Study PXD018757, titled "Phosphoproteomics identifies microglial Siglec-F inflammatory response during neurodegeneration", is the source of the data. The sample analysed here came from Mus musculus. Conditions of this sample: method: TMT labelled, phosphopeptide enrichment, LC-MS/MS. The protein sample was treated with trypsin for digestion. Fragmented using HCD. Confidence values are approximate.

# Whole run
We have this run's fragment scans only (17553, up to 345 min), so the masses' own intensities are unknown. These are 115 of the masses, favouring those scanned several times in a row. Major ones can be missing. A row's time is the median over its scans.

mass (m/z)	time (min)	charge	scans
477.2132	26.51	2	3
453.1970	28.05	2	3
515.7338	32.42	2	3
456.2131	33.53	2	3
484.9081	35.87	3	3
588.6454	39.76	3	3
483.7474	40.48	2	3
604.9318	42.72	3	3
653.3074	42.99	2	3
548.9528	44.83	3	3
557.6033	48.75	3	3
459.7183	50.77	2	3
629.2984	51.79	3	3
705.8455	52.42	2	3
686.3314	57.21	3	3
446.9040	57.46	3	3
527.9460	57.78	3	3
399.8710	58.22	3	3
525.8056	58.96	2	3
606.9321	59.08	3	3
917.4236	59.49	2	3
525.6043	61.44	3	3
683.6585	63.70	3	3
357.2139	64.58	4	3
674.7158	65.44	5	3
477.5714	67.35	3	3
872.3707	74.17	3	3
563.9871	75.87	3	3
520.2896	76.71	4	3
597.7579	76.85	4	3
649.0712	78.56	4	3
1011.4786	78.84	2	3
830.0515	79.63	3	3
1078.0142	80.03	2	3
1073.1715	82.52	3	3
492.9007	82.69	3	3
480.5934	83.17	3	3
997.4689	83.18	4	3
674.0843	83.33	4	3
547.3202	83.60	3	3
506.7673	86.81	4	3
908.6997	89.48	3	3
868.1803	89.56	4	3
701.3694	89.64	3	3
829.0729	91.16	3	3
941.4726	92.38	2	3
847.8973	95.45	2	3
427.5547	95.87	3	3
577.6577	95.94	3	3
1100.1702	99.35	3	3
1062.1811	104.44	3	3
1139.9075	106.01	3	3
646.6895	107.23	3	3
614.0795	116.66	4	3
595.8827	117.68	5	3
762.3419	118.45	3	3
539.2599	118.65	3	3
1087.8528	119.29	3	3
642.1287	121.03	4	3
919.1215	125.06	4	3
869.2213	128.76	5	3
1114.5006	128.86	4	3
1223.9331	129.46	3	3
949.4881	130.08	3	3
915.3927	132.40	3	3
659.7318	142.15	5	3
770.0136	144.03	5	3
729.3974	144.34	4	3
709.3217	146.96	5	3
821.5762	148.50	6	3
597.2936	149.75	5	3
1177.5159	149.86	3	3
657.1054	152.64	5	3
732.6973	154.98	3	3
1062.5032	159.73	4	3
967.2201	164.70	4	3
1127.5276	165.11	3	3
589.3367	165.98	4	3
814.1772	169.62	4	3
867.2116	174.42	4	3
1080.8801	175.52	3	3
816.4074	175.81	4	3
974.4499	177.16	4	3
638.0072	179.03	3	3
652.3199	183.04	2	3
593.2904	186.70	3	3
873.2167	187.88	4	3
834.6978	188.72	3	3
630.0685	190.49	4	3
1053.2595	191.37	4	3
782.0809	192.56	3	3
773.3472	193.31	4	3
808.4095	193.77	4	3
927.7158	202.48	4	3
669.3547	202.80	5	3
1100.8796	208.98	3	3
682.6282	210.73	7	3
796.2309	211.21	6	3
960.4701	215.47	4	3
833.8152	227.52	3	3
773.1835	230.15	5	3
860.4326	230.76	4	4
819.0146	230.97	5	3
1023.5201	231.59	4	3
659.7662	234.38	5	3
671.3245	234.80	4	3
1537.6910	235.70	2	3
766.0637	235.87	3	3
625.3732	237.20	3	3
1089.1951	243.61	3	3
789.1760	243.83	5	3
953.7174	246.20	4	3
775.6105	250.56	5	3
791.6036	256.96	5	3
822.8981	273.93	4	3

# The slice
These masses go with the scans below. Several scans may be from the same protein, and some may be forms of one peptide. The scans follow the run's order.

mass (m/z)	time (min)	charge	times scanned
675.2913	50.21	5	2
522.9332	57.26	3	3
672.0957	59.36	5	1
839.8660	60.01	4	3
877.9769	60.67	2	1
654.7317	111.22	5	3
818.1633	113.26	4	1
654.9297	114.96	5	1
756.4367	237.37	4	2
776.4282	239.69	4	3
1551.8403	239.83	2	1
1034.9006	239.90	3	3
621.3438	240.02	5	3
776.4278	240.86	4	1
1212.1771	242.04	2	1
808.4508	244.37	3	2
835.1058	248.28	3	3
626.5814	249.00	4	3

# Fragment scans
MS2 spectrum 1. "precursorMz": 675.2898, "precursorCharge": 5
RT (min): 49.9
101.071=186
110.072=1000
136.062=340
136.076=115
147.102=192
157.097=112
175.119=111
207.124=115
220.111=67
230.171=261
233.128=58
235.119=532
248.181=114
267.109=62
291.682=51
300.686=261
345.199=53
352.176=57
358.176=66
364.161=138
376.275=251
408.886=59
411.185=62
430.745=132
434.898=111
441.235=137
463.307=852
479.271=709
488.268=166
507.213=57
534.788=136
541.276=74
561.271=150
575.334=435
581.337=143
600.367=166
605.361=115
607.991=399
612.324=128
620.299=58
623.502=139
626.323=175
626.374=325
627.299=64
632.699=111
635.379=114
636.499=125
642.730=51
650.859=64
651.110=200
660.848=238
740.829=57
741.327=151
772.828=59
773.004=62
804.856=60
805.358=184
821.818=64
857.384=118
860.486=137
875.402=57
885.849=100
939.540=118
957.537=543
Explained peaks: {"376.275": "y1+", "463.307": "y2+", "600.367": "y3+", "300.686": "y3++", "860.486": "y5+", "430.745": "y5++", "957.537": "y6+", "479.271": "y6++", "612.324": "y8++", "660.848": "y9++", "345.199": "b1+", "561.271": "b3+", "291.682": "y3-H2O++", "534.788": "y7-H2O++", "821.818": "b13-H3PO4++", "885.849": "b14-H3PO4++", "207.124": "int PH-CO", "235.119": "int PH", "267.109": "int HE", "358.176": "int PPY", "364.161": "int PHE", "101.071": "imm Q", "110.072": "imm H", "136.076": "imm Y", "230.171": "cleaved tag"}
Rank 1: [TMT6plex]-DTDS[Phospho]TGS[Phospho]PDRDGM[Oxidation]QPSPHEPPYHSK[TMT6plex]
Conf.: outside chance, 35%
Other contenders: [TMT6plex]-DTDST[Phospho]GS[Phospho]PDRDGM[Oxidation]QPSPHEPPYHSK[TMT6plex] (outside chance, 20%); [TMT6plex]-DTDSTGS[Phospho]PDRDGM[Oxidation]QPS[Phospho]PHEPPYHSK[TMT6plex] (outside chance, 15%); [TMT6plex]-DTDS[Phospho]T[Phospho]GSPDRDGM[Oxidation]QPSPHEPPYHSK[TMT6plex] (outside chance, 10%)

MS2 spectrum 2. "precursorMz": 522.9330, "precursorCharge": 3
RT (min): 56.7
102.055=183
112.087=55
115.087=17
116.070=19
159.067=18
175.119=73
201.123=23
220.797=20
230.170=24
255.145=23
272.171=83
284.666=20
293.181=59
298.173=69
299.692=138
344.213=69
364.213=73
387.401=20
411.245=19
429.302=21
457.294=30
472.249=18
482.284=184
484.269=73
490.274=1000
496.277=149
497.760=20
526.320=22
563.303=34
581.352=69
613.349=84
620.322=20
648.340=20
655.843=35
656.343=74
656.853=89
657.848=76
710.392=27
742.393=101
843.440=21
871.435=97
Explained peaks: {"175.119": "y1+", "272.171": "y2+", "299.692": "y5++", "364.213": "y6++", "472.249": "y8++", "344.213": "b1+", "457.294": "b2+", "255.145": "y2-NH3+", "411.245": "y3-NH3+", "482.284": "y4-NH3+", "581.352": "y5-NH3+", "710.392": "y6-NH3+", "563.303": "y10-H3PO4++", "526.320": "b3-H3PO4+", "613.349": "b4-H3PO4+", "742.393": "b5-H3PO4+", "871.435": "b6-H3PO4+", "429.302": "a2+", "490.274": "p-H3PO4+++", "102.055": "imm E", "112.087": "imm R-NH3", "230.170": "cleaved tag"}
Rank 1: [TMT6plex]-NLS[Phospho]SEEVARPR
Conf.: probable, 95%

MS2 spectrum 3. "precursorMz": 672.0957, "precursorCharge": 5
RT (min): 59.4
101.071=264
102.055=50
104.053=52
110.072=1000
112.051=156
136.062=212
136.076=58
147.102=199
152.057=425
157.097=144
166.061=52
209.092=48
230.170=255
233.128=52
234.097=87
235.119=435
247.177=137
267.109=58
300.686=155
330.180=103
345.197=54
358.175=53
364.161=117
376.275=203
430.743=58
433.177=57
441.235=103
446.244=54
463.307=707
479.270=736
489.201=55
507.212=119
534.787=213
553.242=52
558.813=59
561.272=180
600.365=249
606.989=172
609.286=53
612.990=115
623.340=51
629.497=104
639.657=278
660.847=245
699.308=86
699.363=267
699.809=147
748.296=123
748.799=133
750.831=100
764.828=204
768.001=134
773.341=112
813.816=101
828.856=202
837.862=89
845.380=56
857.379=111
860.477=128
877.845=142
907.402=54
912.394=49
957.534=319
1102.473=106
Explained peaks: {"376.275": "y1+", "463.307": "y2+", "600.365": "y3+", "300.686": "y3++", "860.477": "y5+", "430.743": "y5++", "957.534": "y6+", "479.270": "y6++", "660.847": "y9++", "345.197": "b1+", "446.244": "b2+", "561.272": "b3+", "534.787": "y7-H2O++", "748.296": "b12-H3PO4++", "813.816": "b13-H3PO4++", "877.845": "b14-H3PO4++", "235.119": "int PH", "267.109": "int HE", "358.175": "int PPY", "364.161": "int PHE", "101.071": "imm Q", "102.055": "imm E", "104.053": "imm M", "110.072": "imm H", "136.076": "imm Y", "230.170": "cleaved tag", "748.799": "b12-H3PO4++ M+1"}
Rank 1: [TMT6plex]-DTDS[Phospho]TGS[Phospho]PDRDGMQPSPHEPPYHSK[TMT6plex]
Conf.: uncertain, 55%
Other contenders: [TMT6plex]-DTDST[Phospho]GS[Phospho]PDRDGMQPSPHEPPYHSK[TMT6plex] (outside chance, 25%); [TMT6plex]-DTDS[Phospho]T[Phospho]GSPDRDGMQPSPHEPPYHSK[TMT6plex] (outside chance, 10%)

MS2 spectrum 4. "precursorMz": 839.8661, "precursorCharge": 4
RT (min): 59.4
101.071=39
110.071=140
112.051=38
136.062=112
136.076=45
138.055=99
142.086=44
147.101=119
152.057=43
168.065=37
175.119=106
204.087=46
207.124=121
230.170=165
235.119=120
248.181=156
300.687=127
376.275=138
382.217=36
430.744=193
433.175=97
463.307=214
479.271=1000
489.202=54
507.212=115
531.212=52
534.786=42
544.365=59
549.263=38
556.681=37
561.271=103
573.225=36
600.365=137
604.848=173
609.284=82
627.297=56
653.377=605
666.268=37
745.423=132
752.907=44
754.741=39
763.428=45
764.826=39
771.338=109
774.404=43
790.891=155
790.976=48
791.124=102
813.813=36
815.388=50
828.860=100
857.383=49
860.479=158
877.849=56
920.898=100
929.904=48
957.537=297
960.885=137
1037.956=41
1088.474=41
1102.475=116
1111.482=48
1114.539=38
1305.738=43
Explained peaks: {"376.275": "y1+", "463.307": "y2+", "600.365": "y3+", "300.687": "y3++", "763.428": "y4+", "382.217": "y4++", "860.479": "y5+", "430.744": "y5++", "957.537": "y6+", "479.271": "y6++", "561.271": "b3+", "745.423": "y4-H2O+", "534.786": "y7-H2O++", "813.813": "b13-H3PO4++", "877.849": "b14-H3PO4++", "207.124": "int PH-CO", "235.119": "int PH", "101.071": "imm Q", "110.071": "imm H", "136.076": "imm Y", "230.170": "cleaved tag"}
Rank 1: [TMT6plex]-DTDS[Phospho]TGS[Phospho]PDRDGMQPSPHEPPYHSK[TMT6plex]
Conf.: uncertain, 45%
Other contenders: [TMT6plex]-DTDST[Phospho]GS[Phospho]PDRDGMQPSPHEPPYHSK[TMT6plex] (outside chance, 25%); [TMT6plex]-DTDS[Phospho]T[Phospho]GSPDRDGMQPSPHEPPYHSK[TMT6plex] (outside chance, 10%)

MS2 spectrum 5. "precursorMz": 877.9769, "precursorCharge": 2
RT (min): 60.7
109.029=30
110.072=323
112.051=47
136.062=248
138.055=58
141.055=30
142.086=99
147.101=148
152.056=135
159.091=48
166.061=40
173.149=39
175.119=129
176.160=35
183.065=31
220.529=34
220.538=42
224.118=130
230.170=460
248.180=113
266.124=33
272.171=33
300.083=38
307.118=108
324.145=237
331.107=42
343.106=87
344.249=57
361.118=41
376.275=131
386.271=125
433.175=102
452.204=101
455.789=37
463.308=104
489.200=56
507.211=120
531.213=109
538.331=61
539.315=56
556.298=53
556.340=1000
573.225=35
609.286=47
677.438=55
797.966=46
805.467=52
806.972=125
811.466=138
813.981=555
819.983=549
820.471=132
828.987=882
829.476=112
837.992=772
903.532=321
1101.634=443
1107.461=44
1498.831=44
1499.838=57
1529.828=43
Explained peaks: {"376.275": "y1+", "463.308": "y2+", "677.438": "y4+", "903.532": "y6+", "1101.634": "y8+", "386.271": "b1+", "556.340": "b3-H3PO4+", "828.987": "p-H3PO4++", "230.170": "cleaved tag"}
Rank 1: [TMT6plex]-RST[Phospho]PTPELTSK[TMT6plex]
Conf.: probable, 90%
Other contenders: [TMT6plex]-RS[Phospho]TPTPELTSK[TMT6plex] (outside chance, 10%)

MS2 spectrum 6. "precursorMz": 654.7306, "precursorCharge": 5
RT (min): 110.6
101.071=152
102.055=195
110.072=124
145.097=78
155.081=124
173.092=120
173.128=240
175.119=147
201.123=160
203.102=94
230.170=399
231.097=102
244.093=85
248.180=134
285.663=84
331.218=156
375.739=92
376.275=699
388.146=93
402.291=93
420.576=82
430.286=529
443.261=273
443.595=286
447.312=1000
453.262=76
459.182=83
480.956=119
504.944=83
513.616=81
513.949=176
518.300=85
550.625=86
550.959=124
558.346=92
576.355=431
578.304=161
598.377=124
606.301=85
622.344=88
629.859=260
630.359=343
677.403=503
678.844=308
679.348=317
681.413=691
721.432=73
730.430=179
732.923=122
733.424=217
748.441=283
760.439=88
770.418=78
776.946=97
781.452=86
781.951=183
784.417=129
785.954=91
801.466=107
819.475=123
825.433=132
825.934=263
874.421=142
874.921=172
Explained peaks: {"376.275": "y1+", "447.312": "y2+", "576.355": "y3+", "677.403": "y4+", "748.441": "y5+", "819.475": "y6+", "331.218": "b1+", "430.286": "b2+", "598.377": "b4+", "558.346": "y3-H2O+", "730.430": "y5-H2O+", "801.466": "y6-H2O+", "681.413": "b5-H3PO4+", "678.844": "b11-H3PO4++", "874.421": "b14-H2O++", "874.921": "b14-NH3++", "402.291": "a2+", "145.097": "int AT-CO", "155.081": "int AT-H2O", "173.092": "int AT", "173.128": "int TV-CO", "201.123": "int TV", "203.102": "int TE-CO", "231.097": "int TE", "244.093": "int DQ", "388.146": "int TGND", "101.071": "imm Q", "102.055": "imm E", "230.170": "cleaved tag", "679.348": "b11-H3PO4++ M+1"}
Rank 1: [TMT6plex]-TVPAT[Phospho]PPRTGS[Phospho]PLTVATGNDQAATEAK[TMT6plex]
Conf.: favoured, 80%
Other contenders: [TMT6plex]-TVPAT[Phospho]PPRT[Phospho]GSPLTVATGNDQAATEAK[TMT6plex] (outside chance, 5%)

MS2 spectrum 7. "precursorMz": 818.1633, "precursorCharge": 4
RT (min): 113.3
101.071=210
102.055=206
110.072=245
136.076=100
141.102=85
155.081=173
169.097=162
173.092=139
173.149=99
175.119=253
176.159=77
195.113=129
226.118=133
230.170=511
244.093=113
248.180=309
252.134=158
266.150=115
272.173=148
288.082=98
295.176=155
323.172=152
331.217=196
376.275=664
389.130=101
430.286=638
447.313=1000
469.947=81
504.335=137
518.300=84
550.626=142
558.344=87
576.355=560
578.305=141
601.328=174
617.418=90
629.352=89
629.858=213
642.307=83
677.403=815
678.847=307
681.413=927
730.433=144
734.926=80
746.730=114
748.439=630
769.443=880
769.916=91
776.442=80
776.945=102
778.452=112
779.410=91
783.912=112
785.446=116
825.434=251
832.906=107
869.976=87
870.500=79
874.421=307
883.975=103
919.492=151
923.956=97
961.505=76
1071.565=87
Explained peaks: {"376.275": "y1+", "447.313": "y2+", "576.355": "y3+", "677.403": "y4+", "748.439": "y5+", "331.217": "b1+", "430.286": "b2+", "832.906": "b13++", "558.344": "y3-H2O+", "730.433": "y5-H2O+", "681.413": "b5-H3PO4+", "678.847": "b11-H3PO4++", "783.912": "b13-H3PO4++", "874.421": "b14-H2O++", "883.975": "b15-H3PO4++", "923.956": "b15-H2O++", "919.492": "b16-H3PO4++", "141.102": "int PA-CO", "155.081": "int AT-H2O", "169.097": "int PA", "173.092": "int AT", "195.113": "int PP", "244.093": "int DQ", "101.071": "imm Q", "102.055": "imm E", "230.170": "cleaved tag"}
Rank 1: [TMT6plex]-TVPAT[Phospho]PPRTGS[Phospho]PLTVATGNDQAATEAK[TMT6plex]
Conf.: probable, 90%
Other contenders: [TMT6plex]-TVPAT[Phospho]PPRT[Phospho]GSPLTVATGNDQAATEAK[TMT6plex] (outside chance, 5%)

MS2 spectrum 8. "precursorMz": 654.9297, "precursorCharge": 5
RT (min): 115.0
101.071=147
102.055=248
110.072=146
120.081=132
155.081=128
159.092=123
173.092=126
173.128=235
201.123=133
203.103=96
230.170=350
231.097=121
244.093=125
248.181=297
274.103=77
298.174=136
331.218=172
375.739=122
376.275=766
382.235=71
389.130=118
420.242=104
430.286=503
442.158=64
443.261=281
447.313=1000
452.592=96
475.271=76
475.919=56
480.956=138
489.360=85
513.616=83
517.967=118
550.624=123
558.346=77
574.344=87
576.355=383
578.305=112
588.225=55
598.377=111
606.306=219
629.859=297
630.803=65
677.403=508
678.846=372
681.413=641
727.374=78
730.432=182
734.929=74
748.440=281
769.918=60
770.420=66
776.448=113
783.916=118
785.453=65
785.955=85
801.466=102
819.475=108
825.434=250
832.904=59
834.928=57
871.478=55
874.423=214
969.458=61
Compared with scan 7, the neutral mass is about 0.99 Da heavier. The peaks in common include scan 7's b1+, b2+, b13++, y1+, y2+, y3+, y4+ and y5+.
Explained peaks: {"376.275": "y1+", "447.313": "y2+", "576.355": "y3+", "677.403": "y4+", "748.440": "y5+", "819.475": "y6+", "331.218": "b1+", "430.286": "b2+", "598.377": "b4+", "832.904": "b13++", "558.346": "y3-H2O+", "730.432": "y5-H2O+", "801.466": "y6-H2O+", "681.413": "b5-H3PO4+", "678.846": "b11-H3PO4++", "727.374": "b12-H3PO4++", "783.916": "b13-H3PO4++", "874.423": "b14-H2O++", "155.081": "int AT-H2O", "173.092": "int AT", "173.128": "int TV-CO", "201.123": "int TV", "203.103": "int TE-CO", "231.097": "int TE", "244.093": "int DQ", "274.103": "int TGN[Deamidated]", "389.130": "int TGN[Deamidated]D", "101.071": "imm Q", "102.055": "imm E", "230.170": "cleaved tag"}
Rank 1: [TMT6plex]-TVPAT[Phospho]PPRTGS[Phospho]PLTVATGN[Deamidated]DQAATEAK[TMT6plex]
Conf.: uncertain, 50%
Other contenders: [TMT6plex]-TVPAT[Phospho]PPRTGS[Phospho]PLTVATGNDQAATEAK[TMT6plex] at M+1 (outside chance, 25%); [TMT6plex]-TVPAT[Phospho]PPRTGS[Phospho]PLTVATGNDQ[Deamidated]AATEAK[TMT6plex] (outside chance, 10%)

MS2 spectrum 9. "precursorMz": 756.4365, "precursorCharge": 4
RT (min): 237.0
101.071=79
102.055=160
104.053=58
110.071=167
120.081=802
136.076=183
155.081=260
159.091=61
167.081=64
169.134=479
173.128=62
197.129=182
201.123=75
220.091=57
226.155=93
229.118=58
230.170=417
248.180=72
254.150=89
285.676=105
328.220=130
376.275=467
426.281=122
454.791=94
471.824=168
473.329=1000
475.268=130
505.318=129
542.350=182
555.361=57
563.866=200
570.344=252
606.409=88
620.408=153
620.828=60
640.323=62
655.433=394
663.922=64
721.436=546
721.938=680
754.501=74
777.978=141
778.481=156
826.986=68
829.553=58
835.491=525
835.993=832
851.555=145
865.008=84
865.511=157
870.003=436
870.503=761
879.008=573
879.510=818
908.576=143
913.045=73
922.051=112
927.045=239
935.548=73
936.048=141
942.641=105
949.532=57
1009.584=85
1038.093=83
Explained peaks: {"376.275": "y1+", "473.329": "y2+", "640.323": "y3+", "949.532": "y6+", "475.268": "y6++", "829.553": "b3+", "942.641": "b4+", "471.824": "b4++", "563.866": "b6++", "620.408": "b7++", "663.922": "b8++", "721.436": "b9++", "777.978": "b10++", "835.491": "b11++", "879.008": "b12++", "935.548": "b13++", "542.350": "y3-H3PO4+", "655.433": "y4-H3PO4+", "328.220": "y4-H3PO4++", "754.501": "y5-H3PO4+", "851.555": "y6-H3PO4+", "426.281": "y6-H3PO4++", "908.576": "y7-H3PO4+", "454.791": "y7-H3PO4++", "826.986": "b11-NH3++", "870.003": "b12-H2O++", "927.045": "b13-NH3++", "155.081": "int GP", "169.134": "int PV-CO", "173.128": "int SI-CO", "197.129": "int PV", "201.123": "int SI", "229.118": "int DL", "254.150": "int GPV", "102.055": "imm E", "120.081": "imm F", "230.170": "cleaved tag", "721.938": "b9++ M+1", "778.481": "b10++ M+1", "835.993": "b11++ M+1", "870.503": "b12-H2O++ M+1", "879.510": "b12++ M+1", "936.048": "b13++ M+1"}
Rank 1: [TMT6plex]-IEK[TMT6plex]LPSISDLDSIFGPVLS[Phospho]PK[TMT6plex]
Conf.: secure, 99%

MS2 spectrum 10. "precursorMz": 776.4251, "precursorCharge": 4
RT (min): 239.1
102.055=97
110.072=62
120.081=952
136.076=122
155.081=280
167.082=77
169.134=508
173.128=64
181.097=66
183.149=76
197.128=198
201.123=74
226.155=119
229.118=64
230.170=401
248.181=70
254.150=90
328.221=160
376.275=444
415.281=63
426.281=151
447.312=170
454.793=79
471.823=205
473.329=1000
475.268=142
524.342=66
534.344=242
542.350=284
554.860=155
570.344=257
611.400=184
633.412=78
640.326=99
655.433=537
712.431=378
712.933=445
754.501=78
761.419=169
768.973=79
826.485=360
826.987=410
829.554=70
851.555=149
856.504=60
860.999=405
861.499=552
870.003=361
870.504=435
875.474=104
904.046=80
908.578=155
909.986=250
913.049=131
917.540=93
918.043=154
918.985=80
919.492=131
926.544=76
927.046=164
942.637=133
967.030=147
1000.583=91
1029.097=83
Compared with scan 9, this peptide measures about 79.95 Da heavier. The peaks in common include that scan's b3+, b4+, b4++, y1+, y2+, y3+ and y6++. Shifted by that mass, divided by the ion's charge: that scan's b9++ to 761.419, b11++ to 875.474, b12++ to 918.985.
Explained peaks: {"376.275": "y1+", "473.329": "y2+", "640.326": "y3+", "475.268": "y6++", "829.554": "b3+", "415.281": "b3++", "942.637": "b4+", "471.823": "b4++", "761.419": "b9++", "875.474": "b11++", "918.985": "b12++", "542.350": "y3-H3PO4+", "655.433": "y4-H3PO4+", "328.221": "y4-H3PO4++", "754.501": "y5-H3PO4+", "851.555": "y6-H3PO4+", "426.281": "y6-H3PO4++", "908.578": "y7-H3PO4+", "454.793": "y7-H3PO4++", "554.860": "b6-H3PO4++", "611.400": "b7-H3PO4++", "712.431": "b9-H3PO4++", "768.973": "b10-H3PO4++", "826.485": "b11-H3PO4++", "870.003": "b12-H3PO4++", "909.986": "b12-H2O++", "926.544": "b13-H3PO4++", "155.081": "int GP", "169.134": "int PV-CO", "173.128": "int IS-CO", "197.128": "int PV", "201.123": "int IS", "229.118": "int DL", "254.150": "int GPV", "102.055": "imm E", "120.081": "imm F", "230.170": "cleaved tag", "712.933": "b9-H3PO4++ M+1", "826.987": "b11-H3PO4++ M+1", "870.504": "b12-H3PO4++ M+1", "919.492": "b12++ M+1", "927.046": "b13-H3PO4++ M+1"}
Rank 1: [TMT6plex]-IEK[TMT6plex]LPS[Phospho]ISDLDSIFGPVLS[Phospho]PK[TMT6plex]
Conf.: secure, 98%

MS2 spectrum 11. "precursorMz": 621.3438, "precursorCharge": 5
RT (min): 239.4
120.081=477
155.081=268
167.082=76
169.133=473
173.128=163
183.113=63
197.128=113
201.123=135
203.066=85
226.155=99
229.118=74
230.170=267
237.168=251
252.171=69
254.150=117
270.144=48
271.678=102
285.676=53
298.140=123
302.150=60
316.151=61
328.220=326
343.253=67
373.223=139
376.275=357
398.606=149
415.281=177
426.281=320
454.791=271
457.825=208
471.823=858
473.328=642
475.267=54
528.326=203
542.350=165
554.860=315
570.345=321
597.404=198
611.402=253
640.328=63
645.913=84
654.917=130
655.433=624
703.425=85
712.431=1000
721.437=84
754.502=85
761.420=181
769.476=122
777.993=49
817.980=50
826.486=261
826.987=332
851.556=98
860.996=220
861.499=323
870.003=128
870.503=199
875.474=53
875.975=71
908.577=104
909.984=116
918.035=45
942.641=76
Same neutral mass as scan 10, in a different charge state and at about the same time. Recurring here: that scan's b4+, b4++, b9++, b11++, y1+, y2+, y3+ and y6++.
Explained peaks: {"376.275": "y1+", "473.328": "y2+", "237.168": "y2++", "640.328": "y3+", "475.267": "y6++", "343.253": "b1+", "415.281": "b3++", "942.641": "b4+", "471.823": "b4++", "761.420": "b9++", "875.474": "b11++", "542.350": "y3-H3PO4+", "271.678": "y3-H3PO4++", "655.433": "y4-H3PO4+", "328.220": "y4-H3PO4++", "754.502": "y5-H3PO4+", "851.556": "y6-H3PO4+", "426.281": "y6-H3PO4++", "908.577": "y7-H3PO4+", "454.791": "y7-H3PO4++", "528.326": "y8-H3PO4++", "554.860": "b6-H3PO4++", "611.402": "b7-H3PO4++", "654.917": "b8-H3PO4++", "712.431": "b9-H3PO4++", "826.486": "b11-H3PO4++", "870.003": "b12-H3PO4++", "909.984": "b12-H2O++", "155.081": "int GP", "169.133": "int PV-CO", "173.128": "int IS-CO", "183.113": "int IS-H2O", "197.128": "int PV", "201.123": "int IS", "203.066": "int SD", "229.118": "int DL", "254.150": "int GPV", "298.140": "int ISD-H2O", "302.150": "int FGP", "316.151": "int ISD", "120.081": "imm F", "230.170": "cleaved tag", "826.987": "b11-H3PO4++ M+1", "870.503": "b12-H3PO4++ M+1", "875.975": "b11++ M+1"}
Rank 1: [TMT6plex]-IEK[TMT6plex]LPS[Phospho]ISDLDSIFGPVLS[Phospho]PK[TMT6plex]
Conf.: secure, 98%

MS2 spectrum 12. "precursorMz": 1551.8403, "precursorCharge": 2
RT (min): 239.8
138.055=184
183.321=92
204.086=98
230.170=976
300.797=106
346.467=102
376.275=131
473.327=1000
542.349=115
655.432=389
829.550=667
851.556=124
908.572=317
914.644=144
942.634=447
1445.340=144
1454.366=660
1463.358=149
Explained peaks: {"376.275": "y1+", "473.327": "y2+", "829.550": "b3+", "942.634": "b4+", "542.349": "y3-H3PO4+", "655.432": "y4-H3PO4+", "851.556": "y6-H3PO4+", "908.572": "y7-H3PO4+", "914.644": "a4+", "230.170": "cleaved tag"}
Rank 1: [TMT6plex]-IEK[TMT6plex]LPSIS[Phospho]DLDSIFGPVLS[Phospho]PK[TMT6plex]
Conf.: uncertain, 40%
Other contenders: [TMT6plex]-IEK[TMT6plex]LPS[Phospho]ISDLDSIFGPVLS[Phospho]PK[TMT6plex] (outside chance, 35%); [TMT6plex]-IEK[TMT6plex]LPSISDLDS[Phospho]IFGPVLS[Phospho]PK[TMT6plex] (outside chance, 15%)

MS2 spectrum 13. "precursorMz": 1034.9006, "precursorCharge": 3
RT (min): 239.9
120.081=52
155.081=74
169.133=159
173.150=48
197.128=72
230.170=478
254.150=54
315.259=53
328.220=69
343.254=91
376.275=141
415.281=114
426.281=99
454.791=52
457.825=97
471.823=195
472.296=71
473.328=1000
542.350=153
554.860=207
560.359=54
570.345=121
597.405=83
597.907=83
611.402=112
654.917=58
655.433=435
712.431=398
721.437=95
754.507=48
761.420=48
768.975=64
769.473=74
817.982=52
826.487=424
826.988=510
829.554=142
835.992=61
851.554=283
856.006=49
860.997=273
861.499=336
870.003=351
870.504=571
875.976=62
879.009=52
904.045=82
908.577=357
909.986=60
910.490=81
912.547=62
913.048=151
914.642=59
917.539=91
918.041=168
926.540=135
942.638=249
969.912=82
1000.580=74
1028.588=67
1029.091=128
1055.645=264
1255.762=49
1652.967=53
Same neutral mass as scan 11, at another charge. Shared peaks include scan 11's b1+, b3++, b4+, b4++, b9++, y1+ and y2+.
Explained peaks: {"376.275": "y1+", "473.328": "y2+", "343.254": "b1+", "472.296": "b2+", "829.554": "b3+", "415.281": "b3++", "942.638": "b4+", "471.823": "b4++", "761.420": "b9++", "542.350": "y3-H3PO4+", "655.433": "y4-H3PO4+", "328.220": "y4-H3PO4++", "754.507": "y5-H3PO4+", "851.554": "y6-H3PO4+", "426.281": "y6-H3PO4++", "908.577": "y7-H3PO4+", "454.791": "y7-H3PO4++", "1055.645": "y8-H3PO4+", "1255.762": "y10-H3PO4+", "554.860": "b6-H3PO4++", "611.402": "b7-H3PO4++", "654.917": "b8-H3PO4++", "712.431": "b9-H3PO4++", "768.975": "b10-H3PO4++", "826.487": "b11-H3PO4++", "870.003": "b12-H3PO4++", "909.986": "b12-H2O++", "926.540": "b13-H3PO4++", "1028.588": "b15-H3PO4++", "315.259": "a1+", "914.642": "a4+", "155.081": "int GP", "169.133": "int PV-CO", "197.128": "int PV", "254.150": "int GPV", "120.081": "imm F", "230.170": "cleaved tag", "769.473": "b10-H3PO4++ M+1", "826.988": "b11-H3PO4++ M+1", "870.504": "b12-H3PO4++ M+1", "910.490": "b12-H2O++ M+1", "1029.091": "b15-H3PO4++ M+1"}
Rank 1: [TMT6plex]-IEK[TMT6plex]LPS[Phospho]ISDLDSIFGPVLS[Phospho]PK[TMT6plex]
Conf.: secure, 99%

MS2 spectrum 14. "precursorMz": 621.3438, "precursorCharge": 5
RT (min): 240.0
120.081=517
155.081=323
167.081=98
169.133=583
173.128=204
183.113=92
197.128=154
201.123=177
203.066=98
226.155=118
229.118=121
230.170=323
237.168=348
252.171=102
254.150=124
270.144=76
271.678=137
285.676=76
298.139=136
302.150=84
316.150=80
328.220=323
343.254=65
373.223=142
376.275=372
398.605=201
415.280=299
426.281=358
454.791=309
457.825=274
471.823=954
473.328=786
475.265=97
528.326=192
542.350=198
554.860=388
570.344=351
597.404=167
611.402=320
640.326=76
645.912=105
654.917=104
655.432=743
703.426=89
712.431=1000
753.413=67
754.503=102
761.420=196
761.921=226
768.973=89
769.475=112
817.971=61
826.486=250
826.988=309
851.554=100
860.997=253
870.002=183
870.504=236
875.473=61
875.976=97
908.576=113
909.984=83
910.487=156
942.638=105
Same precursor as scan 11. The peaks in common include scan 11's b4++, b9++, b11++, y1+, y2+, y2++, y3+ and y6++.
Explained peaks: {"376.275": "y1+", "473.328": "y2+", "237.168": "y2++", "640.326": "y3+", "753.413": "y4+", "475.265": "y6++", "343.254": "b1+", "415.280": "b3++", "942.638": "b4+", "471.823": "b4++", "761.420": "b9++", "875.473": "b11++", "542.350": "y3-H3PO4+", "271.678": "y3-H3PO4++", "655.432": "y4-H3PO4+", "328.220": "y4-H3PO4++", "754.503": "y5-H3PO4+", "851.554": "y6-H3PO4+", "426.281": "y6-H3PO4++", "908.576": "y7-H3PO4+", "454.791": "y7-H3PO4++", "528.326": "y8-H3PO4++", "554.860": "b6-H3PO4++", "611.402": "b7-H3PO4++", "654.917": "b8-H3PO4++", "712.431": "b9-H3PO4++", "768.973": "b10-H3PO4++", "826.486": "b11-H3PO4++", "870.002": "b12-H3PO4++", "909.984": "b12-H2O++", "155.081": "int GP", "169.133": "int PV-CO", "173.128": "int IS-CO", "183.113": "int IS-H2O", "197.128": "int PV", "201.123": "int IS", "203.066": "int SD", "229.118": "int DL", "254.150": "int GPV", "298.139": "int ISD-H2O", "302.150": "int FGP", "316.150": "int ISD", "120.081": "imm F", "230.170": "cleaved tag", "761.921": "b9++ M+1", "769.475": "b10-H3PO4++ M+1", "826.988": "b11-H3PO4++ M+1", "870.504": "b12-H3PO4++ M+1", "875.976": "b11++ M+1", "910.487": "b12-H2O++ M+1"}
Rank 1: [TMT6plex]-IEK[TMT6plex]LPS[Phospho]ISDLDSIFGPVLS[Phospho]PK[TMT6plex]
Conf.: secure, 99%

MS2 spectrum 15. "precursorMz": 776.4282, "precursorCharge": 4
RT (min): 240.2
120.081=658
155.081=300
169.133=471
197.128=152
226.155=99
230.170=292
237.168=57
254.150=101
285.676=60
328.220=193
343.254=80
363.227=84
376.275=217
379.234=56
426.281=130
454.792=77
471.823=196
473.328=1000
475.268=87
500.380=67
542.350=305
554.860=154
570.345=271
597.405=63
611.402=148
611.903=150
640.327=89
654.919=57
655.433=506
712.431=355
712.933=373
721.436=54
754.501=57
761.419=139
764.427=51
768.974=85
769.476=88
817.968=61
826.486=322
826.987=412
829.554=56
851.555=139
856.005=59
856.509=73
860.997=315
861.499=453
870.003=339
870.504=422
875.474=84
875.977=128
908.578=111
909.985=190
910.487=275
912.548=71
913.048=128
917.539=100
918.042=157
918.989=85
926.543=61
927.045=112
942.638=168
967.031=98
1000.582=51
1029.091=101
The same neutral mass as scan 11, in a different charge state. Recurring here: scan 11's b4++, b9++, b11++, y1+, y2+, y2++, y3+ and y6++.
Explained peaks: {"376.275": "y1+", "473.328": "y2+", "237.168": "y2++", "640.327": "y3+", "475.268": "y6++", "343.254": "b1+", "829.554": "b3+", "942.638": "b4+", "471.823": "b4++", "761.419": "b9++", "817.968": "b10++", "875.474": "b11++", "918.989": "b12++", "542.350": "y3-H3PO4+", "655.433": "y4-H3PO4+", "328.220": "y4-H3PO4++", "754.501": "y5-H3PO4+", "851.555": "y6-H3PO4+", "426.281": "y6-H3PO4++", "908.578": "y7-H3PO4+", "454.792": "y7-H3PO4++", "554.860": "b6-H3PO4++", "611.402": "b7-H3PO4++", "654.919": "b8-H3PO4++", "712.431": "b9-H3PO4++", "768.974": "b10-H3PO4++", "826.486": "b11-H3PO4++", "870.003": "b12-H3PO4++", "909.985": "b12-H2O++", "926.543": "b13-H3PO4++", "155.081": "int GP", "169.133": "int PV-CO", "197.128": "int PV", "254.150": "int GPV", "120.081": "imm F", "230.170": "cleaved tag", "611.903": "b7-H3PO4++ M+1", "712.933": "b9-H3PO4++ M+1", "769.476": "b10-H3PO4++ M+1", "826.987": "b11-H3PO4++ M+1", "870.504": "b12-H3PO4++ M+1", "875.977": "b11++ M+1", "910.487": "b12-H2O++ M+1", "927.045": "b13-H3PO4++ M+1"}
Rank 1: [TMT6plex]-IEK[TMT6plex]LPS[Phospho]ISDLDSIFGPVLS[Phospho]PK[TMT6plex]
Conf.: secure, 99%

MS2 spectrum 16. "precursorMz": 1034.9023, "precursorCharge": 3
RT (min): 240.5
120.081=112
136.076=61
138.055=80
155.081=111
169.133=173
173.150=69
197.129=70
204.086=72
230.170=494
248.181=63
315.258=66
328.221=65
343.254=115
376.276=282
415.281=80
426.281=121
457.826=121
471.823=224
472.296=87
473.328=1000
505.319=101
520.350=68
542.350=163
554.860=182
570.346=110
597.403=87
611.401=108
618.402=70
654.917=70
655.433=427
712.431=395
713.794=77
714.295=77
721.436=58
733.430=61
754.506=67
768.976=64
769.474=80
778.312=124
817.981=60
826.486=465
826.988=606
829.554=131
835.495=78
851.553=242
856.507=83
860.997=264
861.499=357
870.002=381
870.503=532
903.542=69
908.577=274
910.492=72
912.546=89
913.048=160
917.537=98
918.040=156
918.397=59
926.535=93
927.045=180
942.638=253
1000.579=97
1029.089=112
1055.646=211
The same neutral mass as scan 15, at another charge and at about the same time. Shared peaks include that scan's b1+, b3+, b4+, b4++, y1+ and y2+.
Explained peaks: {"376.276": "y1+", "473.328": "y2+", "343.254": "b1+", "472.296": "b2+", "829.554": "b3+", "415.281": "b3++", "942.638": "b4+", "471.823": "b4++", "520.350": "b5++", "542.350": "y3-H3PO4+", "655.433": "y4-H3PO4+", "328.221": "y4-H3PO4++", "754.506": "y5-H3PO4+", "851.553": "y6-H3PO4+", "426.281": "y6-H3PO4++", "908.577": "y7-H3PO4+", "1055.646": "y8-H3PO4+", "554.860": "b6-H3PO4++", "611.401": "b7-H3PO4++", "654.917": "b8-H3PO4++", "712.431": "b9-H3PO4++", "768.976": "b10-H3PO4++", "826.486": "b11-H3PO4++", "870.002": "b12-H3PO4++", "315.258": "a1+", "155.081": "int GP", "169.133": "int PV-CO", "197.129": "int PV", "120.081": "imm F", "230.170": "cleaved tag", "769.474": "b10-H3PO4++ M+1", "826.988": "b11-H3PO4++ M+1", "870.503": "b12-H3PO4++ M+1"}
Rank 1: [TMT6plex]-IEK[TMT6plex]LPS[Phospho]ISDLDSIFGPVLS[Phospho]PK[TMT6plex]
Conf.: secure, 98%

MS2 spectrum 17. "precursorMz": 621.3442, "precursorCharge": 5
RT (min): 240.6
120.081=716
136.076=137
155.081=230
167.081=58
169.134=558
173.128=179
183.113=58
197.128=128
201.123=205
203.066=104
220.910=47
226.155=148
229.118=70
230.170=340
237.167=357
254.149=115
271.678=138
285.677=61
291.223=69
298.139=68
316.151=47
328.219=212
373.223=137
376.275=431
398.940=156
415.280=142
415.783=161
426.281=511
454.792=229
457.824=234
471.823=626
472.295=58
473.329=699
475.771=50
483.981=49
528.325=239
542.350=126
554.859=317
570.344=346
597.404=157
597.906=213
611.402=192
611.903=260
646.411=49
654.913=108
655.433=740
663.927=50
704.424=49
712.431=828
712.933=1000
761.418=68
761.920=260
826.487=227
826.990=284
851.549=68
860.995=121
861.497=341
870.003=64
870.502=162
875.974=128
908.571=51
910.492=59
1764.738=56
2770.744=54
The same neutral mass as scan 16, at another charge and at about the same time. Shared peaks include that scan's b2+, b3++, b4++, y1+ and y2+.
Explained peaks: {"376.275": "y1+", "473.329": "y2+", "237.167": "y2++", "472.295": "b2+", "415.280": "b3++", "471.823": "b4++", "761.418": "b9++", "542.350": "y3-H3PO4+", "271.678": "y3-H3PO4++", "655.433": "y4-H3PO4+", "328.219": "y4-H3PO4++", "851.549": "y6-H3PO4+", "426.281": "y6-H3PO4++", "908.571": "y7-H3PO4+", "454.792": "y7-H3PO4++", "528.325": "y8-H3PO4++", "554.859": "b6-H3PO4++", "611.402": "b7-H3PO4++", "654.913": "b8-H3PO4++", "712.431": "b9-H3PO4++", "826.487": "b11-H3PO4++", "870.003": "b12-H3PO4++", "155.081": "int GP", "169.134": "int PV-CO", "173.128": "int IS-CO", "183.113": "int IS-H2O", "197.128": "int PV", "201.123": "int IS", "203.066": "int SD", "229.118": "int DL", "254.149": "int GPV", "298.139": "int ISD-H2O", "316.151": "int ISD", "120.081": "imm F", "230.170": "cleaved tag", "611.903": "b7-H3PO4++ M+1", "712.933": "b9-H3PO4++ M+1", "826.990": "b11-H3PO4++ M+1"}
Rank 1: [TMT6plex]-IEK[TMT6plex]LPS[Phospho]ISDLDSIFGPVLS[Phospho]PK[TMT6plex]
Conf.: secure, 99%

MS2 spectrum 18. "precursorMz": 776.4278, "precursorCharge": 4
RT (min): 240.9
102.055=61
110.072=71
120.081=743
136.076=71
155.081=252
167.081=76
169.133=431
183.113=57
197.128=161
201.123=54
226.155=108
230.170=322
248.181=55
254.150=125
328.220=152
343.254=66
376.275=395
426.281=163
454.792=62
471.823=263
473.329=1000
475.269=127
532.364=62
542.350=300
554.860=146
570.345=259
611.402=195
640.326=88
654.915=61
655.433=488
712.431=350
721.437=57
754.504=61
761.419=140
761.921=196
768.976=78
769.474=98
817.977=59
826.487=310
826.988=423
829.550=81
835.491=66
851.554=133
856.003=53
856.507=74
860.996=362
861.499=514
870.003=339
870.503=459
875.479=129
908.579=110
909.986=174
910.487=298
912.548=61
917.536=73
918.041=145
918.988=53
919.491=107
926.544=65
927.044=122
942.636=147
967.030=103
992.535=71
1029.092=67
Same neutral mass as scan 11, in a different charge state. Shared peaks include scan 11's b4+, b4++, b9++, b11++, y1+, y2+, y3+ and y6++.
Explained peaks: {"376.275": "y1+", "473.329": "y2+", "640.326": "y3+", "475.269": "y6++", "343.254": "b1+", "829.550": "b3+", "942.636": "b4+", "471.823": "b4++", "761.419": "b9++", "875.479": "b11++", "918.988": "b12++", "542.350": "y3-H3PO4+", "655.433": "y4-H3PO4+", "328.220": "y4-H3PO4++", "754.504": "y5-H3PO4+", "851.554": "y6-H3PO4+", "426.281": "y6-H3PO4++", "908.579": "y7-H3PO4+", "454.792": "y7-H3PO4++", "554.860": "b6-H3PO4++", "611.402": "b7-H3PO4++", "654.915": "b8-H3PO4++", "712.431": "b9-H3PO4++", "768.976": "b10-H3PO4++", "826.487": "b11-H3PO4++", "870.003": "b12-H3PO4++", "909.986": "b12-H2O++", "926.544": "b13-H3PO4++", "155.081": "int GP", "169.133": "int PV-CO", "183.113": "int IS-H2O", "197.128": "int PV", "201.123": "int IS", "254.150": "int GPV", "102.055": "imm E", "120.081": "imm F", "230.170": "cleaved tag", "761.921": "b9++ M+1", "769.474": "b10-H3PO4++ M+1", "826.988": "b11-H3PO4++ M+1", "870.503": "b12-H3PO4++ M+1", "910.487": "b12-H2O++ M+1", "919.491": "b12++ M+1", "927.044": "b13-H3PO4++ M+1"}
Rank 1: [TMT6plex]-IEK[TMT6plex]LPS[Phospho]ISDLDSIFGPVLS[Phospho]PK[TMT6plex]
Conf.: secure, 99%

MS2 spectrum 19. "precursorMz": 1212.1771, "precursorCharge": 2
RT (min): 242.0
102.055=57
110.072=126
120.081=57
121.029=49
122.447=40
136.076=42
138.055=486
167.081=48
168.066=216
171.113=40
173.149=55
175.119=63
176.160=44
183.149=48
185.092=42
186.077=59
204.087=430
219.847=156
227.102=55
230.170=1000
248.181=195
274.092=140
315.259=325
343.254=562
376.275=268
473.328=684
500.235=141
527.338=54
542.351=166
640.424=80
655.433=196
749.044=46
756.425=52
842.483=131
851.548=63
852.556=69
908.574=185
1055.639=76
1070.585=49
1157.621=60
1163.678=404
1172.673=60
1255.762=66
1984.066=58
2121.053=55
Relative to scan 9, this peptide measures about 599.38 Da lighter. Recurring here: scan 9's y1+ and y2+. Moved by the same mass: scan 9's b4+ to 343.254 (b1+ here).
Explained peaks: {"376.275": "y1+", "473.328": "y2+", "343.254": "b1+", "527.338": "b3+", "640.424": "b4+", "842.483": "b6+", "1070.585": "b8+", "1157.621": "b9+", "542.351": "y3-H3PO4+", "655.433": "y4-H3PO4+", "851.548": "y6-H3PO4+", "908.574": "y7-H3PO4+", "1055.639": "y8-H3PO4+", "1255.762": "y10-H3PO4+", "315.259": "a1+", "167.081": "int PS-H2O", "185.092": "int PS", "500.235": "int PSISD", "120.081": "imm F", "230.170": "cleaved tag"}
Rank 1: [TMT6plex]-LPSISDLDSIFGPVLS[Phospho]PK[TMT6plex]
Conf.: secure, 99%

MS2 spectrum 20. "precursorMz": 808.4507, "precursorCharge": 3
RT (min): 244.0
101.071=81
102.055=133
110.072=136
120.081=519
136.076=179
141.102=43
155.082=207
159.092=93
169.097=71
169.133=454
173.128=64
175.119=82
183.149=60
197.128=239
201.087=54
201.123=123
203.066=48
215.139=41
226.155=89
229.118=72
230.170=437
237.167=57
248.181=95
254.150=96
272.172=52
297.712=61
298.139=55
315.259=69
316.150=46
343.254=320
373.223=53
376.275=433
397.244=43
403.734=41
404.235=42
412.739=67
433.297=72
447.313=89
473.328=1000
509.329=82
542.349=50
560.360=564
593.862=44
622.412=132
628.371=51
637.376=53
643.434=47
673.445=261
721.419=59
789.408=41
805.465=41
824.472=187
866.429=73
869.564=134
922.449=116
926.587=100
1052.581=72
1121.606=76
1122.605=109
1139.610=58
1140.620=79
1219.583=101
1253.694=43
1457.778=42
The same neutral mass as scan 19, in a different charge state, but 2 min later. A modification may sit on another residue here, which would move the fragments between the two sites. Shared peaks include scan 19's b1+, y1+ and y2+.
Explained peaks: {"376.275": "y1+", "473.328": "y2+", "237.167": "y2++", "560.360": "y3+", "673.445": "y4+", "869.564": "y6+", "926.587": "y7+", "343.254": "b1+", "922.449": "b6+", "542.349": "y3-H2O+", "272.172": "y3-NH3++", "509.329": "b3-H3PO4+", "622.412": "b4-H3PO4+", "789.408": "b5-H2O+", "824.472": "b6-H3PO4+", "1052.581": "b8-H3PO4+", "1139.610": "b9-H3PO4+", "1219.583": "b9-H2O+", "315.259": "a1+", "155.082": "int GP", "169.133": "int PV-CO", "173.128": "int IS-CO", "197.128": "int PV", "201.123": "int IS", "203.066": "int SD", "229.118": "int DL", "254.150": "int GPV", "298.139": "int ISD-H2O", "316.150": "int ISD", "397.244": "int PVLS", "120.081": "imm F", "230.170": "cleaved tag", "1140.620": "b9-H3PO4+ M+1"}
Rank 1: [TMT6plex]-LPS[Phospho]ISDLDSIFGPVLSPK[TMT6plex]
Conf.: probable, 95%

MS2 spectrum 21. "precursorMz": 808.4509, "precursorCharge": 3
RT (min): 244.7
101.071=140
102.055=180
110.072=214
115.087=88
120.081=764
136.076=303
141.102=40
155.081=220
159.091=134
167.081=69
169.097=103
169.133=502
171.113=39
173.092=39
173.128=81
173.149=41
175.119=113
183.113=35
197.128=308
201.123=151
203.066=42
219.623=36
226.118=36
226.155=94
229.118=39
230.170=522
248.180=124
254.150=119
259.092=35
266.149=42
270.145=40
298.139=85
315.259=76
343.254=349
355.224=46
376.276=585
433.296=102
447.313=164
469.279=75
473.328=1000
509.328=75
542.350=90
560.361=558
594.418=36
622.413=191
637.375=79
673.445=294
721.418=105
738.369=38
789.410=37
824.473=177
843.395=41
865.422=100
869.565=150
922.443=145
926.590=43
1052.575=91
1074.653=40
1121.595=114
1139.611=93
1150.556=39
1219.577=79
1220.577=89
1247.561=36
Same precursor as scan 20. Recurring here: that scan's b1+, b6+, y1+, y2+, y3+, y4+, y6+ and y7+.
Explained peaks: {"376.276": "y1+", "473.328": "y2+", "560.361": "y3+", "673.445": "y4+", "869.565": "y6+", "926.590": "y7+", "343.254": "b1+", "922.443": "b6+", "1150.556": "b8+", "542.350": "y3-H2O+", "509.328": "b3-H3PO4+", "622.413": "b4-H3PO4+", "789.410": "b5-H2O+", "824.473": "b6-H3PO4+", "1052.575": "b8-H3PO4+", "1139.611": "b9-H3PO4+", "1219.577": "b9-H2O+", "315.259": "a1+", "155.081": "int GP", "169.133": "int PV-CO", "173.128": "int IS-CO", "183.113": "int IS-H2O", "197.128": "int PV", "201.123": "int IS", "203.066": "int SD", "229.118": "int DL", "254.150": "int GPV", "120.081": "imm F", "230.170": "cleaved tag", "1220.577": "b9-H2O+ M+1"}
Rank 1: [TMT6plex]-LPS[Phospho]ISDLDSIFGPVLSPK[TMT6plex]
Conf.: probable, 95%

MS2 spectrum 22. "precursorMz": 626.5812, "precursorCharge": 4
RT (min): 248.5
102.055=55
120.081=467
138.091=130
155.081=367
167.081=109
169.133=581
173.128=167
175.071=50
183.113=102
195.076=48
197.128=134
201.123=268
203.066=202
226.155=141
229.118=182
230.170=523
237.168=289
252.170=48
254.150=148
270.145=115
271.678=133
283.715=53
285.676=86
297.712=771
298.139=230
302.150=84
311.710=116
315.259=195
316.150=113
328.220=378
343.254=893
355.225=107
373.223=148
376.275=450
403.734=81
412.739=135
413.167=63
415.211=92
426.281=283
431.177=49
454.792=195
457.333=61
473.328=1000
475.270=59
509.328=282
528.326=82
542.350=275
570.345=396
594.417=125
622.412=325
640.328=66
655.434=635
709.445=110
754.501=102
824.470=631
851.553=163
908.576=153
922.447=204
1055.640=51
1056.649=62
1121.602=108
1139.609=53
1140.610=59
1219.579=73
Compared with scan 19, this peptide measures about 79.96 Da heavier. Shared peaks include scan 19's b1+, y1+ and y2+. Moved by the same mass: that scan's b6+ to 922.447.
Explained peaks: {"376.275": "y1+", "473.328": "y2+", "237.168": "y2++", "640.328": "y3+", "475.270": "y6++", "343.254": "b1+", "922.447": "b6+", "542.350": "y3-H3PO4+", "271.678": "y3-H3PO4++", "655.434": "y4-H3PO4+", "328.220": "y4-H3PO4++", "754.501": "y5-H3PO4+", "851.553": "y6-H3PO4+", "426.281": "y6-H3PO4++", "908.576": "y7-H3PO4+", "454.792": "y7-H3PO4++", "1055.640": "y8-H3PO4+", "528.326": "y8-H3PO4++", "509.328": "b3-H3PO4+", "622.412": "b4-H3PO4+", "709.445": "b5-H3PO4+", "824.470": "b6-H3PO4+", "1139.609": "b9-H3PO4+", "1219.579": "b9-H2O+", "315.259": "a1+", "155.081": "int GP", "169.133": "int PV-CO", "173.128": "int IS-CO", "175.071": "int SD-CO", "183.113": "int IS-H2O", "197.128": "int PV", "201.123": "int IS", "203.066": "int SD", "229.118": "int DL", "254.150": "int GPV", "298.139": "int ISD-H2O", "302.150": "int FGP", "316.150": "int ISD", "431.177": "int SDLD", "120.081": "imm F", "230.170": "cleaved tag", "1056.649": "y8-H3PO4+ M+1", "1140.610": "b9-H3PO4+ M+1"}
Rank 1: [TMT6plex]-LPS[Phospho]ISDLDSIFGPVLS[Phospho]PK[TMT6plex]
Conf.: secure, 98%

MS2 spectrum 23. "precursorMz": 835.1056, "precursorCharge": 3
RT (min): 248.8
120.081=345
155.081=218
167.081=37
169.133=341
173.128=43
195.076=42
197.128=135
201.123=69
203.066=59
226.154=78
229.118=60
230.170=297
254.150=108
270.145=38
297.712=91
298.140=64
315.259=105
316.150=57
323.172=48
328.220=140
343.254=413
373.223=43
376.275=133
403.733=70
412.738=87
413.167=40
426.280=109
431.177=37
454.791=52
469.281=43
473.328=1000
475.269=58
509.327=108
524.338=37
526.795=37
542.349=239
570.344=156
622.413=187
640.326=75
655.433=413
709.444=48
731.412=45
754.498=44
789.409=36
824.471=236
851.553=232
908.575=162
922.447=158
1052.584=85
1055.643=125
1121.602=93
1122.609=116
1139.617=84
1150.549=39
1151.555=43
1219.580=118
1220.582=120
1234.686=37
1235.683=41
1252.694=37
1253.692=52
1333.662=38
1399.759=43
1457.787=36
The same neutral mass as scan 22, at another charge and at about the same time. Shared peaks include that scan's b1+, b6+, y1+, y2+, y3+ and y6++.
Explained peaks: {"376.275": "y1+", "473.328": "y2+", "640.326": "y3+", "475.269": "y6++", "343.254": "b1+", "922.447": "b6+", "1150.549": "b8+", "542.349": "y3-H3PO4+", "655.433": "y4-H3PO4+", "328.220": "y4-H3PO4++", "754.498": "y5-H3PO4+", "851.553": "y6-H3PO4+", "426.280": "y6-H3PO4++", "908.575": "y7-H3PO4+", "454.791": "y7-H3PO4++", "1055.643": "y8-H3PO4+", "509.327": "b3-H3PO4+", "622.413": "b4-H3PO4+", "709.444": "b5-H3PO4+", "789.409": "b5-H2O+", "824.471": "b6-H3PO4+", "1052.584": "b8-H3PO4+", "1139.617": "b9-H3PO4+", "1219.580": "b9-H2O+", "1252.694": "b10-H3PO4+", "1399.759": "b11-H3PO4+", "315.259": "a1+", "155.081": "int GP", "169.133": "int PV-CO", "173.128": "int IS-CO", "197.128": "int PV", "201.123": "int IS", "203.066": "int SD", "229.118": "int DL", "254.150": "int GPV", "298.140": "int ISD-H2O", "316.150": "int ISD", "431.177": "int SDLD", "120.081": "imm F", "230.170": "cleaved tag", "1151.555": "b8+ M+1", "1220.582": "b9-H2O+ M+1", "1253.692": "b10-H3PO4+ M+1"}
Rank 1: [TMT6plex]-LPS[Phospho]ISDLDSIFGPVLS[Phospho]PK[TMT6plex]
Conf.: probable, 95%

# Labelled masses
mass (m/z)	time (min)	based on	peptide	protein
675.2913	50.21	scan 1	[TMT6plex]-DTDS[Phospho]TGS[Phospho]PDRDGM[Oxidation]QPSPHEPPYHSK[TMT6plex] (only a guess)	Sgip1, if the peptide is right
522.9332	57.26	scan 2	[TMT6plex]-NLS[Phospho]SEEVARPR	Sgip1
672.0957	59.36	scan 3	[TMT6plex]-DTDS[Phospho]TGS[Phospho]PDRDGMQPSPHEPPYHSK[TMT6plex] (site uncertain)	Sgip1
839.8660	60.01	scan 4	[TMT6plex]-DTDS[Phospho]TGS[Phospho]PDRDGMQPSPHEPPYHSK[TMT6plex] (only a guess)	Sgip1, if the peptide is right
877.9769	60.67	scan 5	[TMT6plex]-RST[Phospho]PTPELTSK[TMT6plex] (site uncertain)	Sgip1
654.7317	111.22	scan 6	[TMT6plex]-TVPAT[Phospho]PPRTGS[Phospho]PLTVATGNDQAATEAK[TMT6plex] (site uncertain)	Sgip1
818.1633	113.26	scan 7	[TMT6plex]-TVPAT[Phospho]PPRTGS[Phospho]PLTVATGNDQAATEAK[TMT6plex] (site uncertain)	Sgip1
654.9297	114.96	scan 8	[TMT6plex]-TVPAT[Phospho]PPRTGS[Phospho]PLTVATGN[Deamidated]DQAATEAK[TMT6plex] (uncertain)	Sgip1
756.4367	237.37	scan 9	[TMT6plex]-IEK[TMT6plex]LPSISDLDSIFGPVLS[Phospho]PK[TMT6plex]	Sgip1
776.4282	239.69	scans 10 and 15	[TMT6plex]-IEK[TMT6plex]LPS[Phospho]ISDLDSIFGPVLS[Phospho]PK[TMT6plex]	Sgip1
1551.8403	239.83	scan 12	[TMT6plex]-IEK[TMT6plex]LPSIS[Phospho]DLDSIFGPVLS[Phospho]PK[TMT6plex] (site uncertain)	Sgip1
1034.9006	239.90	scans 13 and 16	[TMT6plex]-IEK[TMT6plex]LPS[Phospho]ISDLDSIFGPVLS[Phospho]PK[TMT6plex]	Sgip1
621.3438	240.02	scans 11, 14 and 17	[TMT6plex]-IEK[TMT6plex]LPS[Phospho]ISDLDSIFGPVLS[Phospho]PK[TMT6plex]	Sgip1
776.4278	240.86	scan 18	[TMT6plex]-IEK[TMT6plex]LPS[Phospho]ISDLDSIFGPVLS[Phospho]PK[TMT6plex]	Sgip1
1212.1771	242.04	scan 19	[TMT6plex]-LPSISDLDSIFGPVLS[Phospho]PK[TMT6plex]	Sgip1
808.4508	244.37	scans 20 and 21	[TMT6plex]-LPS[Phospho]ISDLDSIFGPVLSPK[TMT6plex]	Sgip1
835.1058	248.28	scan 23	[TMT6plex]-LPS[Phospho]ISDLDSIFGPVLS[Phospho]PK[TMT6plex]	Sgip1
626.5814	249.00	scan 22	[TMT6plex]-LPS[Phospho]ISDLDSIFGPVLS[Phospho]PK[TMT6plex]	Sgip1

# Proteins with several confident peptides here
- Scans 2, 3, 5, 6, 7, 8, 9, 10, 11, 12, 13, 14, 15, 16, 17, 18, 19, 20, 21, 22 and 23: 6 peptides of SH3-containing GRB2-like protein 3-interacting protein 1 (Sgip1, Q8VD37). These scans cover residues 21-45, 167-188 and 255-302 of its 806 residues. Scans 1 and 4 may belong here too.